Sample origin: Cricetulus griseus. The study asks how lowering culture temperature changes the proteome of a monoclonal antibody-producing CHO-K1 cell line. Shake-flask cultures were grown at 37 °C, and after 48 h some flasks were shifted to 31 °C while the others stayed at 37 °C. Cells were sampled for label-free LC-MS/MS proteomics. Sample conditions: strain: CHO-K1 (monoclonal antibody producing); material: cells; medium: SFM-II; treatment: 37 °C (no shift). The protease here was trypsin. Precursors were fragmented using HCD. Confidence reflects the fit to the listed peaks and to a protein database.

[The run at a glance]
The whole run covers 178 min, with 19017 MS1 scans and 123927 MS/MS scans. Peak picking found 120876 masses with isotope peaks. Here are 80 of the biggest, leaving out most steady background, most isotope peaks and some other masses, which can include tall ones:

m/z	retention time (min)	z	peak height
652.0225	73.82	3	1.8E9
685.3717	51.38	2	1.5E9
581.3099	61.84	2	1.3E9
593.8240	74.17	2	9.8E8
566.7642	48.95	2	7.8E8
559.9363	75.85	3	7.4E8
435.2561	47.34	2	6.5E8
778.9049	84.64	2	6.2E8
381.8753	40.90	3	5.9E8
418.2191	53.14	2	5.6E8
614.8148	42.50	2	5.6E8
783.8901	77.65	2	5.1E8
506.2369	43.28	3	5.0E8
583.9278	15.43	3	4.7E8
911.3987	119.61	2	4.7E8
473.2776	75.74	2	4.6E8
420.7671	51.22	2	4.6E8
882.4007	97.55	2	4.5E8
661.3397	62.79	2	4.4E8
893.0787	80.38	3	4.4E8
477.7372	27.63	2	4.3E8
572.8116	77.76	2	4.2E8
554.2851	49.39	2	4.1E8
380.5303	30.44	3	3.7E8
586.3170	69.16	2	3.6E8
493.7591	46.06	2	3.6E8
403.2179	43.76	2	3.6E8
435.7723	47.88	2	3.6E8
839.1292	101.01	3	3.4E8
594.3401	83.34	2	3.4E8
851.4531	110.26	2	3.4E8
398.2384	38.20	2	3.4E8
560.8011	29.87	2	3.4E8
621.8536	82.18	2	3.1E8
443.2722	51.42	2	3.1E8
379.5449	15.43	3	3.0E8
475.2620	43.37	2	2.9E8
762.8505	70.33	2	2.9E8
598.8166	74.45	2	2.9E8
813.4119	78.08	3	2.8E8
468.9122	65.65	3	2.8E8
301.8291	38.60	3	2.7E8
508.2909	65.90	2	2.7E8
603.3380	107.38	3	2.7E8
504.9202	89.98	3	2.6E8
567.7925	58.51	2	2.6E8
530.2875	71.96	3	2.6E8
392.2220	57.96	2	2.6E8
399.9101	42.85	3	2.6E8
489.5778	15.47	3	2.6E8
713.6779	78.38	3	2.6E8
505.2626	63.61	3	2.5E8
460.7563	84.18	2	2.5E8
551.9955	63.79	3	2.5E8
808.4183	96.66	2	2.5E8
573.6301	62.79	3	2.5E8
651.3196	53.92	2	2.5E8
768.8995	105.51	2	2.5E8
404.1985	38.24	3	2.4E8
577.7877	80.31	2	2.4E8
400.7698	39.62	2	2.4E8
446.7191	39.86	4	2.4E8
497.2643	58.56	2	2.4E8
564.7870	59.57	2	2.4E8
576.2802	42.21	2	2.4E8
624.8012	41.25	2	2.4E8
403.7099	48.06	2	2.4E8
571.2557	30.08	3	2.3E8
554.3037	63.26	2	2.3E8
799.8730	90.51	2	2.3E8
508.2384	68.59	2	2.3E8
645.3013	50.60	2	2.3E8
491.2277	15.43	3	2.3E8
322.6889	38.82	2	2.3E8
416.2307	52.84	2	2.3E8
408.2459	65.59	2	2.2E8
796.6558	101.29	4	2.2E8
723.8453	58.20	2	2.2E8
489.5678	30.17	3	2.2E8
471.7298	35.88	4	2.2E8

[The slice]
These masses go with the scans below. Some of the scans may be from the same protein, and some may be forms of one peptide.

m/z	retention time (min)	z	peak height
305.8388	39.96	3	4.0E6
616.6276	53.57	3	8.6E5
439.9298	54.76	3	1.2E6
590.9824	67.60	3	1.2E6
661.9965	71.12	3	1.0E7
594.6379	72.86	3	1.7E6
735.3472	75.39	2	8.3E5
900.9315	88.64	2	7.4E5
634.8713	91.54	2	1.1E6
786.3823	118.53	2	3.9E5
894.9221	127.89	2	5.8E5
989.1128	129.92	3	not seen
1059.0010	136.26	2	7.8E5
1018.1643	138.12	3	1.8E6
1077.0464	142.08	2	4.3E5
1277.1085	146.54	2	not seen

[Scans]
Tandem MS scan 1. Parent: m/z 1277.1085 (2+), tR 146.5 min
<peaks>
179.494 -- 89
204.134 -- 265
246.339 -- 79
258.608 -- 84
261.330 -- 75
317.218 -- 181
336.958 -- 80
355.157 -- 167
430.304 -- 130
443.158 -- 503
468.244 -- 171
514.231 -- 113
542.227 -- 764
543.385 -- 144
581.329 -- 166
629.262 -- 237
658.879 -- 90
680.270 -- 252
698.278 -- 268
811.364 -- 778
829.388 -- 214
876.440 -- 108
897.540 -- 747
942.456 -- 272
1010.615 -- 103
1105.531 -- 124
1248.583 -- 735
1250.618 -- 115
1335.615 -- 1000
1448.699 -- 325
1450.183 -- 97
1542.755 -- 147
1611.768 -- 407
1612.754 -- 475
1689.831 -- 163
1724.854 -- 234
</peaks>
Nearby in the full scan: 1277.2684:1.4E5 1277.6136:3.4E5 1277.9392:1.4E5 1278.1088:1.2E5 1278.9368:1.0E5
Assignments: 1248.583 is y10; 1335.615 is y11; 1448.699 is y12; 1611.768 is y13; 1724.854 is y14; 443.158 is b4; 542.227 is b5; 629.262 is b6; 829.388 is b8; 942.456 is b9; 1105.531 is b10; 698.278 is b7-H2O; 811.364 is b8-H2O; 514.231 is a5
Suggested sequence: C[+39.9949]LDAVSSLLYLSPEQQTDDFLR (prob. 35%)

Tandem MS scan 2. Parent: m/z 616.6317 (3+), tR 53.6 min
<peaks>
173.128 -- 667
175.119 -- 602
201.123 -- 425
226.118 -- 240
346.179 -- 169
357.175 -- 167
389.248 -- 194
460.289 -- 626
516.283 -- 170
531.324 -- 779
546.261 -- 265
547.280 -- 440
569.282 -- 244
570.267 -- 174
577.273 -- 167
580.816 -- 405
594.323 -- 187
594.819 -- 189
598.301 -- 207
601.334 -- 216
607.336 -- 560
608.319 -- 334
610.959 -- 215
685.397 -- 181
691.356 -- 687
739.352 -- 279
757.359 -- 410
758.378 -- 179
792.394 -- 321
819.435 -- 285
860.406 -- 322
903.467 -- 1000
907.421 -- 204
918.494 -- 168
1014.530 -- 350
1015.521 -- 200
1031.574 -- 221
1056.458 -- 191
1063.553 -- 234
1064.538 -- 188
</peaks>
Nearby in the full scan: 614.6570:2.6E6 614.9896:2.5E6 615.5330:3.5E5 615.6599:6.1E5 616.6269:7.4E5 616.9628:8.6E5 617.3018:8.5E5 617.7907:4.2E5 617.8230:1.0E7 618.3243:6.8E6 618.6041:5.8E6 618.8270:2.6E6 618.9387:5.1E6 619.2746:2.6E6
Assignments: 175.119 is y1; 389.248 is y3; 460.289 is y4; 531.324 is y5; 691.356 is y6; 346.179 is y6++; 792.394 is y7; 907.421 is y8; 546.261 is y10++; 569.282 is b5; 757.359 is b7; 1056.458 is b10; 739.352 is b7-H2O; 570.267 is b11-H2O++; 610.959 is p-NH3+++
Suggested sequence: FGNHLTSPSDTC[+57.0215]AATLR (prob. 90%)

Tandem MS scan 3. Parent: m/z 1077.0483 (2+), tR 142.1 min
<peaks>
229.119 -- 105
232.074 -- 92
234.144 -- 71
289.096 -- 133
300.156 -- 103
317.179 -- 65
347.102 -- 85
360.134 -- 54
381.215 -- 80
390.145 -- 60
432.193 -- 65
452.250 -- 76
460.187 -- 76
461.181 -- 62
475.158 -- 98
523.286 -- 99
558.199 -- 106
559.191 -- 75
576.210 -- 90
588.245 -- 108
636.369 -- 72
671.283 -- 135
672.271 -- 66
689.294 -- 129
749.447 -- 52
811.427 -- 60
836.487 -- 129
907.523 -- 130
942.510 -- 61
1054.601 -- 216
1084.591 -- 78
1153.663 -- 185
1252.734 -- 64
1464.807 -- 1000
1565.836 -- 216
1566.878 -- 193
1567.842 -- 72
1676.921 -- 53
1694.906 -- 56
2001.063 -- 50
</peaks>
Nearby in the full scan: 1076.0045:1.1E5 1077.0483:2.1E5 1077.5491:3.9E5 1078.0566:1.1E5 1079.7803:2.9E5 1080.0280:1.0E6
Assignments: 234.144 is y2; 381.215 is y3; 452.250 is y4; 523.286 is y5; 636.369 is y6; 749.447 is y7; 836.487 is y8; 907.523 is y9; 1054.601 is y10; 1153.663 is y11; 1252.734 is y12; 1464.807 is y14; 1565.836 is y15; 229.119 is b2; 300.156 is b3; 460.187 is b4; 588.245 is b5; 689.294 is b6; 671.283 is b6-H2O; 672.271 is b6-NH3; 432.193 is a4; 232.074 is internal AC[+57.0215]; 289.096 is internal C[+57.0215]Q; 347.102 is internal DAC[+57.0215]; 360.134 is internal AC[+57.0215]Q; 390.145 is internal C[+57.0215]QT; 461.181 is internal AC[+57.0215]QT; 475.158 is internal DAC[+57.0215]Q
Suggested sequence: IDAC[+57.0215]QTPDVVFASILAAFSK (prob. 99%)

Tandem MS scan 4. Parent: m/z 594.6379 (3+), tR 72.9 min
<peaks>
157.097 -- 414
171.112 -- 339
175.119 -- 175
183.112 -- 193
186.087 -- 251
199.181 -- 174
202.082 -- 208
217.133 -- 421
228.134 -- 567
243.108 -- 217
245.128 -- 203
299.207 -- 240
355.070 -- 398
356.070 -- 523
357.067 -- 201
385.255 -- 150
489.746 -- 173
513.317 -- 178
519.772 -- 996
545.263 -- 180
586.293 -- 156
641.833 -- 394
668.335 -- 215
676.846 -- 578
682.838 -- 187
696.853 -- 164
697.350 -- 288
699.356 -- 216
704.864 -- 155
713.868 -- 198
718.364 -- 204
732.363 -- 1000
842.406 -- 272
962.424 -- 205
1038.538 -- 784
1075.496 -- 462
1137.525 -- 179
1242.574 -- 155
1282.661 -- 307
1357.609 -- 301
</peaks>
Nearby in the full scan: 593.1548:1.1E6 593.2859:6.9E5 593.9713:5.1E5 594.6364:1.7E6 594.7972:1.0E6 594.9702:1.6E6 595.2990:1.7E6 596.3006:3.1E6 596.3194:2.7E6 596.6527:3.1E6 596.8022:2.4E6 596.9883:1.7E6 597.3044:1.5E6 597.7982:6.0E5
Assignments: 699.356 is y6; 1038.538 is y9; 519.772 is y9++; 1282.661 is y11; 641.833 is y11++; 171.112 is b2; 696.853 is y12-H2O++; 697.350 is y12-NH3++
Suggested sequence: GISNQPFPELHC[+57.0215]AALK (prob. 90%)

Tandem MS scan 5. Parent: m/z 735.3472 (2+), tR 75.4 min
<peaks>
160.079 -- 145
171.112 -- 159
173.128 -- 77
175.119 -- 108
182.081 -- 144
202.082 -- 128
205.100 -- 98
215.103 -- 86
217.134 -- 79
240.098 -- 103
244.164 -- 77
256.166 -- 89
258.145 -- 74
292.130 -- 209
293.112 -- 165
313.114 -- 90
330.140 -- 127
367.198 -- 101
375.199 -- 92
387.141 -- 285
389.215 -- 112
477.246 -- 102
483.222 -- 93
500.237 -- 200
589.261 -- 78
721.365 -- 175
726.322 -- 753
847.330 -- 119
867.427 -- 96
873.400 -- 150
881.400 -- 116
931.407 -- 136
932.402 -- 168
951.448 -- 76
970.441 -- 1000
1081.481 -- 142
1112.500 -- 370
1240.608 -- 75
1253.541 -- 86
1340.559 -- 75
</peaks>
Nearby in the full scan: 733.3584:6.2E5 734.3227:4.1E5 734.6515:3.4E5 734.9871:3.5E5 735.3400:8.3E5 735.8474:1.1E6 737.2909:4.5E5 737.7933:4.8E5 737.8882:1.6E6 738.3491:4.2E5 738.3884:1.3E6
Compared with scan 4, the neutral mass is about 312.21 Da lighter. Recurring here: scan 4's b2. Shifted by that mass: scan 4's y6 to 387.141 (y3 here), y9 to 726.322 (y6 here), y11 to 970.441 (y8 here).
Assignments: 387.141 is y3; 726.322 is y6; 873.400 is y7; 970.441 is y8; 171.112 is b2; 258.145 is b3; 500.237 is b5; 1081.481 is y9-NH3; 483.222 is b5-NH3; 202.082 is internal SN; 330.140 is internal SNQ; 477.246 is internal PELH; 721.365 is internal PFPELH
Suggested sequence: GISNQPFPELHC[+57.0215]A (prob. 99%)

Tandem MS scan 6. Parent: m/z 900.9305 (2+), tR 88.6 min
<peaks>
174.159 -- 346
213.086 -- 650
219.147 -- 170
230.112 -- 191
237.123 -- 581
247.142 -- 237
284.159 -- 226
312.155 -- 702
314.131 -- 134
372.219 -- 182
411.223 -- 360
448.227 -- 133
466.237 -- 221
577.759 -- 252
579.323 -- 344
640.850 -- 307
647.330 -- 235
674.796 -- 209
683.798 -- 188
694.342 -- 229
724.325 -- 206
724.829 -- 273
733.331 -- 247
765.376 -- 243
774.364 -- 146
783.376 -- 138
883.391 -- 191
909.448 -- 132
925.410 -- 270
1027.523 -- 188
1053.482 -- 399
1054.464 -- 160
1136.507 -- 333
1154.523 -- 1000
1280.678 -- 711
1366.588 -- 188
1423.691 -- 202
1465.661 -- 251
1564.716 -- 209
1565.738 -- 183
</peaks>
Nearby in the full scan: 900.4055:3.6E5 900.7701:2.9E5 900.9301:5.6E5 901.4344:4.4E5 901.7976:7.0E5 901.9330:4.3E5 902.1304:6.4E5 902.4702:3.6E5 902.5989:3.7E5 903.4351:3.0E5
Assignments: 237.123 is y2; 647.330 is y6; 466.237 is b5; 579.323 is b6; 694.342 is b7; 765.376 is b8; 925.410 is b9; 1053.482 is b10; 1154.523 is b11; 577.759 is b11++; 1366.588 is b13; 683.798 is b13++; 1465.661 is b14; 733.331 is b14++; 1564.716 is b15; 448.227 is b5-H2O; 1136.507 is b11-H2O; 674.796 is b13-H2O++; 724.325 is b14-H2O++; 724.829 is b14-NH3++; 774.364 is b15-NH3++; 213.086 is internal PD; 219.147 is internal VF-CO; 230.112 is internal QT; 247.142 is internal VF; 314.131 is internal TPD
Suggested sequence: GIHSAIDAC[+57.0215]QTPDVVFA (prob. 99%)

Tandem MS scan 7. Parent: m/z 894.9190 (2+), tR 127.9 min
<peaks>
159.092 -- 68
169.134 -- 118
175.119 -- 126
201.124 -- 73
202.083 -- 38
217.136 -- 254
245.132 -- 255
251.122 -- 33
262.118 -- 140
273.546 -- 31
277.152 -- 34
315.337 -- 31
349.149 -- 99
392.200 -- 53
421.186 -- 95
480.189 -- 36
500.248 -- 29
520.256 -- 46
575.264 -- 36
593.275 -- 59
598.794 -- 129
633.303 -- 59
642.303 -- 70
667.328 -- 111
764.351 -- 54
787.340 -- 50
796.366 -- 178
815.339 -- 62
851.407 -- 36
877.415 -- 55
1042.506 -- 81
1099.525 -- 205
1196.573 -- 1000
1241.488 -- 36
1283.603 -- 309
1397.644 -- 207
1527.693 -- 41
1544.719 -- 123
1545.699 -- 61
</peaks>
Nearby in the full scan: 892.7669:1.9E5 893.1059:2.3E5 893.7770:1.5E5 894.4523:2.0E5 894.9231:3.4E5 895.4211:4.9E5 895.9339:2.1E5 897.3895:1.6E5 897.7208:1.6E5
Assignments: 175.119 is y1; 421.186 is y3; 520.256 is y4; 667.328 is y5; 796.366 is y6; 1042.506 is y8; 1099.525 is y9; 1196.573 is y10; 598.794 is y10++; 1283.603 is y11; 642.303 is y11++; 1397.644 is y12; 1544.719 is y13; 245.132 is b2; 392.200 is b3; 593.275 is b5; 877.415 is y7-H2O; 633.303 is y11-H2O++; 1527.693 is y13-NH3; 764.351 is y13-NH3++; 575.264 is b5-H2O; 217.136 is a2; 202.083 is internal NS; 262.118 is internal FN; 349.149 is internal FNS; 480.189 is internal MFNS
Suggested sequence: LMFNSPGFVEFVMDR (prob. 99%)

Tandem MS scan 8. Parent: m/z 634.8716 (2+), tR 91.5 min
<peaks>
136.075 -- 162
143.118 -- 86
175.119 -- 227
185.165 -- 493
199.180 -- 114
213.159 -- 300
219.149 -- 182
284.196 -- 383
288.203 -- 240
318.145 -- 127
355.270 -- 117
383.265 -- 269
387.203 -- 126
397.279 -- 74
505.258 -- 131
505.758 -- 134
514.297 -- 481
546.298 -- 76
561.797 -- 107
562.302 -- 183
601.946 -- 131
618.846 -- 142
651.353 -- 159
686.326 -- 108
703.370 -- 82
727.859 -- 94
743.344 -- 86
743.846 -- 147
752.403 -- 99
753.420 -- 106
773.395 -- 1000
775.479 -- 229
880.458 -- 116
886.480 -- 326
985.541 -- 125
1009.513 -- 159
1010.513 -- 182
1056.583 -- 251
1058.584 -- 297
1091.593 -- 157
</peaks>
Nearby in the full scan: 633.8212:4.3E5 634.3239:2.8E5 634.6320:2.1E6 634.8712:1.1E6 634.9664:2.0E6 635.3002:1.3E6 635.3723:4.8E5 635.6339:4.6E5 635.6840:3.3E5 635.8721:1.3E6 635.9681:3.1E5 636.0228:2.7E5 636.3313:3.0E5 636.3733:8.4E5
Assignments: 175.119 is y1; 288.203 is y2; 773.395 is y7; 387.203 is y7++; 886.480 is y8; 985.541 is y9; 1056.583 is y10; 213.159 is b2; 284.196 is b3; 383.265 is b4; 185.165 is a2; 355.270 is a4
Suggested sequence: LVAVIPEGAMLR (prob. 99%)

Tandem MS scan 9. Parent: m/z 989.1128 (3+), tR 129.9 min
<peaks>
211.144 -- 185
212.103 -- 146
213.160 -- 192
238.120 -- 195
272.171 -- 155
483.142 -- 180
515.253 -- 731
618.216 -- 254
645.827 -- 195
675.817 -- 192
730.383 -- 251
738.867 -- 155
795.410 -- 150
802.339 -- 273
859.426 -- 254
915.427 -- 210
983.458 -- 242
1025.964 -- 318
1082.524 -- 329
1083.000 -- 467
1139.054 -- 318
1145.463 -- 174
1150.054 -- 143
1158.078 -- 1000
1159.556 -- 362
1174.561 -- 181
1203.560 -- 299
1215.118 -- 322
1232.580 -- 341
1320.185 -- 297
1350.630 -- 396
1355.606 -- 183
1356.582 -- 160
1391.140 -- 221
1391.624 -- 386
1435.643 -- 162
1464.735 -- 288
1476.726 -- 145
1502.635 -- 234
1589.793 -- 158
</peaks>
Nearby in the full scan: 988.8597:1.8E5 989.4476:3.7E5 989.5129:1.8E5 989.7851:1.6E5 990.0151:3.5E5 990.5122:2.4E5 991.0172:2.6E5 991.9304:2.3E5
Assignments: 515.253 is y4; 730.383 is y6; 859.426 is y7; 1203.560 is y10; 1350.630 is y11; 675.817 is y11++; 1025.964 is y17++; 1082.524 is y18++; 1139.054 is y19++; 1174.561 is y20++; 1355.606 is y23++; 1391.140 is y24++; 618.216 is b6; 802.339 is b8; 915.427 is b9; 1145.463 is b11; 1502.635 is b14; 238.120 is b3-H2O; 983.458 is p-NH3+++
Suggested sequence: PSASC[+57.0215]DALLDDIEDIFSQEESKPQDR (prob. 99%)

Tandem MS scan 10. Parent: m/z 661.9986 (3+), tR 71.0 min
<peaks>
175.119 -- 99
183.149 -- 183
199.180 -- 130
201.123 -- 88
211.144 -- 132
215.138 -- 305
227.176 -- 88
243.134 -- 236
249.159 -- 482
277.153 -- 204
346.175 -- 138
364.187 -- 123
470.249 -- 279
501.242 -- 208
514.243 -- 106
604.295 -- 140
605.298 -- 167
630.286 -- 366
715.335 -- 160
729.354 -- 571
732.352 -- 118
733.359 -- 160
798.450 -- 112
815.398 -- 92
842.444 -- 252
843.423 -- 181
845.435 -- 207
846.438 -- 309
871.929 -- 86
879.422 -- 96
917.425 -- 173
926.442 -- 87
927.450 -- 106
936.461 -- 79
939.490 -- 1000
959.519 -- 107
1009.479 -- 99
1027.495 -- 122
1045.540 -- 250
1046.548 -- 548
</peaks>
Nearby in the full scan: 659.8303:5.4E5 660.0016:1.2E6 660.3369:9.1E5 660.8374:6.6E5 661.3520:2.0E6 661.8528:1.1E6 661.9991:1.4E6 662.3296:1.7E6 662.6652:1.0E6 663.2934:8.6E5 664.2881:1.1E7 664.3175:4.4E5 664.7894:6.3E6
Assignments: 175.119 is y1; 501.242 is y3; 630.286 is y4; 729.354 is y5; 842.444 is y6; 939.490 is y7; 470.249 is y7++; 243.134 is b2; 715.335 is b6; 926.442 is b8-H2O; 514.243 is b9-H2O++; 815.398 is b14-NH3++; 215.138 is a2; 183.149 is internal PL-CO; 211.144 is internal PL
Suggested sequence: LEAYHTQTTPLVEYYR (prob. 99%)

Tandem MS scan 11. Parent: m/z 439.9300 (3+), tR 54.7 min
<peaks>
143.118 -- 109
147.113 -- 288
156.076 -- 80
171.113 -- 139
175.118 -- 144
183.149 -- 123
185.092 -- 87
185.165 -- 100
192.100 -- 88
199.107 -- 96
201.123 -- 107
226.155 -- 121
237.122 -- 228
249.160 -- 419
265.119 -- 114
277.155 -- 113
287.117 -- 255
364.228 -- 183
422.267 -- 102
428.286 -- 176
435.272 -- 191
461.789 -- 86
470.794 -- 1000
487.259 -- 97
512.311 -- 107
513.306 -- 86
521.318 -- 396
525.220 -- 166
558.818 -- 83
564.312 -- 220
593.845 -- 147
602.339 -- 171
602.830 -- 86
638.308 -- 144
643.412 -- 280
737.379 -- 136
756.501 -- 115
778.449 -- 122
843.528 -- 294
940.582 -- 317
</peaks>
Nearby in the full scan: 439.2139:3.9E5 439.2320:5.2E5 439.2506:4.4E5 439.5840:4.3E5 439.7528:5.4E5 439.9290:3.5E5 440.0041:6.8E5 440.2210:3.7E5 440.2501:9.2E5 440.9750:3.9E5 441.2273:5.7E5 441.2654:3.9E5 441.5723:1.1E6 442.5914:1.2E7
Assignments: 147.113 is y1; 428.286 is y4; 643.412 is y6; 756.501 is y7; 843.528 is y8; 422.267 is y8++; 940.582 is y9; 470.794 is y9++; 521.318 is y10++; 277.155 is b2; 201.123 is y2-NH3; 461.789 is y9-H2O++; 512.311 is y10-H2O++; 593.845 is y11-H2O++; 249.160 is a2; 171.113 is internal TP-CO; 185.092 is internal PS; 199.107 is internal TP; 226.155 is internal KP; 237.122 is internal YT-CO; 265.119 is internal YT; 513.306 is internal PSISK
Suggested sequence: IYTPSISKPLAK (prob. 99%)

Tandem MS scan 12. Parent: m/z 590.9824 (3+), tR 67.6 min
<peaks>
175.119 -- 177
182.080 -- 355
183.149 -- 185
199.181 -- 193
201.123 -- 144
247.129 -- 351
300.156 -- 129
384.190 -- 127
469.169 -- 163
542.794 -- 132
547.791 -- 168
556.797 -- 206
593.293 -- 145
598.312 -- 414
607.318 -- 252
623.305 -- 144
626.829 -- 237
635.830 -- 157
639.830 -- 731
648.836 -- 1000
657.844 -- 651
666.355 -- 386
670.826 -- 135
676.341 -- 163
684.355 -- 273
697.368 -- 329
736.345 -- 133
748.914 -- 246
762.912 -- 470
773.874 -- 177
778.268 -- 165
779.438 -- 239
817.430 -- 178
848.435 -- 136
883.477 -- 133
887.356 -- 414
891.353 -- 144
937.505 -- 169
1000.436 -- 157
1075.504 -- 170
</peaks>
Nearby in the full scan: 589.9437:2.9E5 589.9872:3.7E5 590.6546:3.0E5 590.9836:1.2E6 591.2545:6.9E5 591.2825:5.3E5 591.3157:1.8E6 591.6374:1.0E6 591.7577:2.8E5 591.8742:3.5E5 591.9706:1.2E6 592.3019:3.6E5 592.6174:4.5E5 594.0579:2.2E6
Assignments: 247.129 is y2; 883.477 is b7; 556.797 is b9++; 607.318 is b10++; 657.844 is b11++; 762.912 is b13++; 547.791 is b9-H2O++; 598.312 is b10-H2O++; 648.836 is b11-H2O++; 697.368 is b12-H2O++; 300.156 is internal TTP
Suggested sequence: IRLEAYHTQTTPLVE (prob. 80%)

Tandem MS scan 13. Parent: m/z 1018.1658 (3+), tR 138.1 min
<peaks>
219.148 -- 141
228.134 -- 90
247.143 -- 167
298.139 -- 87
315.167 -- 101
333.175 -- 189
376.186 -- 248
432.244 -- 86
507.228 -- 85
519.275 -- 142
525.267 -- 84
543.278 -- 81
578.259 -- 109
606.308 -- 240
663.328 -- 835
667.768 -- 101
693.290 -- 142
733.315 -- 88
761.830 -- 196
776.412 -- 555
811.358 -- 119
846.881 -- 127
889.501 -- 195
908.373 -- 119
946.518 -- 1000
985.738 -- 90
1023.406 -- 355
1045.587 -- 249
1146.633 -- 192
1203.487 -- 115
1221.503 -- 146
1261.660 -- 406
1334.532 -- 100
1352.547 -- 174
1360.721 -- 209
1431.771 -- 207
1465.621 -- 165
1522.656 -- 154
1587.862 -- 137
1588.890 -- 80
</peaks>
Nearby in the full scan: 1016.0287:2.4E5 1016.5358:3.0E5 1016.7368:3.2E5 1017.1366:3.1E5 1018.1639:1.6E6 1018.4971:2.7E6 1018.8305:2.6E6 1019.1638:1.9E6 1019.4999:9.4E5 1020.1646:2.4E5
Assignments: 333.175 is y3; 432.244 is y4; 519.275 is y5; 606.308 is y6; 663.328 is y7; 776.412 is y8; 889.501 is y9; 946.518 is y10; 1045.587 is y11; 1146.633 is y12; 1261.660 is y13; 1360.721 is y14; 1431.771 is y15; 1587.862 is y17; 247.143 is b2; 376.186 is b3; 507.228 is b4; 578.259 is b5; 693.290 is b6; 908.373 is b8; 1023.406 is b9; 1221.503 is b11; 1352.547 is b12; 1465.621 is b13; 1522.656 is b14; 315.167 is y3-H2O; 1203.487 is b11-H2O; 1334.532 is b12-H2O; 219.148 is a2; 228.134 is internal GVA
Suggested sequence: VFEMADSQDPTMIGVAVDTVGILGSSVEGK (prob. 99%)

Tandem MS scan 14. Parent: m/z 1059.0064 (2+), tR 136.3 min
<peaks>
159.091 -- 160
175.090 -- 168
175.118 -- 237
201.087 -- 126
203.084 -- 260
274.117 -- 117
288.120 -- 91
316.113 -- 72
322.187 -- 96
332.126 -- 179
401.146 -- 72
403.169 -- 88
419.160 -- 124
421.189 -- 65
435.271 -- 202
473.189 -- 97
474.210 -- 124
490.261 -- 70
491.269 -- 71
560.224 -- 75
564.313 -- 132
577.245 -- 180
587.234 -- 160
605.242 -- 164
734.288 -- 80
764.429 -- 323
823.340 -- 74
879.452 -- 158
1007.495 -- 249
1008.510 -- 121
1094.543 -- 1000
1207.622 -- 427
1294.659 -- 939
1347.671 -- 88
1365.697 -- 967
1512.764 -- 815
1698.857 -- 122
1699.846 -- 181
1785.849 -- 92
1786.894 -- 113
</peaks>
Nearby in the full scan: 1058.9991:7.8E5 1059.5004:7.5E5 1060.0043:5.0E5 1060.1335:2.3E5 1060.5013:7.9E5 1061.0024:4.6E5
Assignments: 175.118 is y1; 322.187 is y2; 435.271 is y3; 564.313 is y4; 764.429 is y6; 879.452 is y7; 1094.543 is y9; 1207.622 is y10; 1294.659 is y11; 1365.697 is y12; 1512.764 is y13; 1698.857 is y14; 1785.849 is y15; 203.084 is b2; 332.126 is b3; 419.160 is b4; 605.242 is b5; 823.340 is b7; 1347.671 is y12-H2O; 401.146 is b4-H2O; 587.234 is b5-H2O; 734.288 is b6-H2O; 175.090 is a2; 577.245 is a5; 201.087 is internal AE; 274.117 is internal SW; 288.120 is internal AES; 421.189 is internal SWF; 159.091 is imm(W); 1699.846 is y14 isotope
Suggested sequence: MAESWFASLSQDSLELFR (prob. 99%)

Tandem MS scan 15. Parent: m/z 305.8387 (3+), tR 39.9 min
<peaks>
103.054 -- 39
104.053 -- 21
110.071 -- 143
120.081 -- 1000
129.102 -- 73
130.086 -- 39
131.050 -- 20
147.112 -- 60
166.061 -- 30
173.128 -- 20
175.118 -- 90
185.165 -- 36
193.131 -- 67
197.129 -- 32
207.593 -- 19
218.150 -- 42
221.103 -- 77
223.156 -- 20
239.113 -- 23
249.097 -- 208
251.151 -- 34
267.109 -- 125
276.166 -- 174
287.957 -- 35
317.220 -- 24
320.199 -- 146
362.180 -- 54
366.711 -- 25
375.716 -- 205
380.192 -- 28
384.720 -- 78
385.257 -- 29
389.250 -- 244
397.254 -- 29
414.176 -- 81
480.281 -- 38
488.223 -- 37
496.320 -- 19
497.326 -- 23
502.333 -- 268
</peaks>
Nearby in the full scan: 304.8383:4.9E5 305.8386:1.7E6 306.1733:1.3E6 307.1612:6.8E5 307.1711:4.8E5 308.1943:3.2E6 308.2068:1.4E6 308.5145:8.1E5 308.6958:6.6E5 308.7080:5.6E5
Assignments: 175.118 is y1; 276.166 is y2; 389.250 is y3; 502.333 is y4; 320.199 is y5++; 384.720 is y6++; 414.176 is b3; 207.593 is b3++; 375.716 is y6-H2O++; 223.156 is internal HL-CO; 239.113 is internal EH-CO; 249.097 is internal EH-H2O; 251.151 is internal HL; 267.109 is internal EH; 362.180 is internal EHL-H2O; 380.192 is internal EHL; 110.071 is imm(H); 120.081 is imm(F)
Suggested sequence: FEHLLTR (prob. 99%)

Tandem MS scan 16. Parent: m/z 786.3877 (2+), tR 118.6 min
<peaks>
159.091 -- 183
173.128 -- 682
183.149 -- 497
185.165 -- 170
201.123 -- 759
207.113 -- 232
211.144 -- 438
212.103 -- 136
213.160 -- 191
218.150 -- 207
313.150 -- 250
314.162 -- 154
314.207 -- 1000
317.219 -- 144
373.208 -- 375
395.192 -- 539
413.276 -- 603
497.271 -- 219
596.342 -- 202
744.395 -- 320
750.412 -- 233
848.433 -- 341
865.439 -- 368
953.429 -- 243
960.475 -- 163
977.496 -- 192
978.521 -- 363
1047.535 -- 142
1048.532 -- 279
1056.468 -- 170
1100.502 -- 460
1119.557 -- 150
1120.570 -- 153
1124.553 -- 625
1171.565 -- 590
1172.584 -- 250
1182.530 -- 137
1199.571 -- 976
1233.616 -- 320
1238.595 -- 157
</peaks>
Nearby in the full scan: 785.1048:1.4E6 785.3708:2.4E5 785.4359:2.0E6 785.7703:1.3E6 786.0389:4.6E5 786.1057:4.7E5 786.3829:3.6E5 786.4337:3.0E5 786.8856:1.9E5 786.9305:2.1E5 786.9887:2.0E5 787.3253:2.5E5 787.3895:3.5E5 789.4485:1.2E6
Assignments: no ion series assigned
Suggested sequence: unassigned
Seems to contain ions of: SLLVIPNTLAVNAAQDSTDLVAK, 3+, precursor 785.10. Ions: 201.123 is b2; 218.150 is y2; 314.207 is b3; 317.219 is y3; 413.276 is b4; 848.433 is y8; 1047.535 is y10

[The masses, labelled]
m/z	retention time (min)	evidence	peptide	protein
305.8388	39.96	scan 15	FEHLLTR	Psmd5
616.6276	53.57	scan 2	FGNHLTSPSDTC[+57.0215]AATLR	Cdkal1
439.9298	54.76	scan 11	IYTPSISKPLAK	Cdkal1
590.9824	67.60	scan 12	IRLEAYHTQTTPLVE (uncertain)	Ak2, if the peptide is right
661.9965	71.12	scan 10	LEAYHTQTTPLVEYYR	Ak2
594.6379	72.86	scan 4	GISNQPFPELHC[+57.0215]AALK	Psmd5
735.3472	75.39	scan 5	GISNQPFPELHC[+57.0215]A	Psmd5
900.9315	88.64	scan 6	GIHSAIDAC[+57.0215]QTPDVVFA	Ak2
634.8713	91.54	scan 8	LVAVIPEGAMLR	Cdkal1
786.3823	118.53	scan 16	unknown	-
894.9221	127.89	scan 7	LMFNSPGFVEFVMDR	Psmd5
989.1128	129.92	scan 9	PSASC[+57.0215]DALLDDIEDIFSQEESKPQDR	Cdkal1
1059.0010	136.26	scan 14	MAESWFASLSQDSLELFR	Psmd5
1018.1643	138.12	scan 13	VFEMADSQDPTMIGVAVDTVGILGSSVEGK	Psmd5
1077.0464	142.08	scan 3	IDAC[+57.0215]QTPDVVFASILAAFSK	Ak2
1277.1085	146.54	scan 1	C[+39.9949]LDAVSSLLYLSPEQQTDDFLR (only a guess)	Psmd5, if the peptide is right

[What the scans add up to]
- Scans 2, 8, 9 and 11: 4 peptides of tRNA-t(6)A37 methylthiotransferase (Cdkal1, A0A8C2LWA2). These scans cover residues 2-27, 277-288, 496-507 and 521-537 of its 581 residues.
- Scans 3, 6 and 10: 3 peptides of Adenylate kinase 2, mitochondrial (Ak2, A0A9J7FF76). These scans cover residues 187-202 and 205-229 of its 239 residues. Scan 12 may belong here too.
- Scans 4, 5, 7, 13, 14 and 15: 6 peptides of 26S proteasome non-ATPase regulatory subunit 5 (Psmd5, A0A8C2LA61). These scans cover residues 300-329, 339-345, 383-416 and 430-444 of its 504 residues. Scan 1 may belong here too.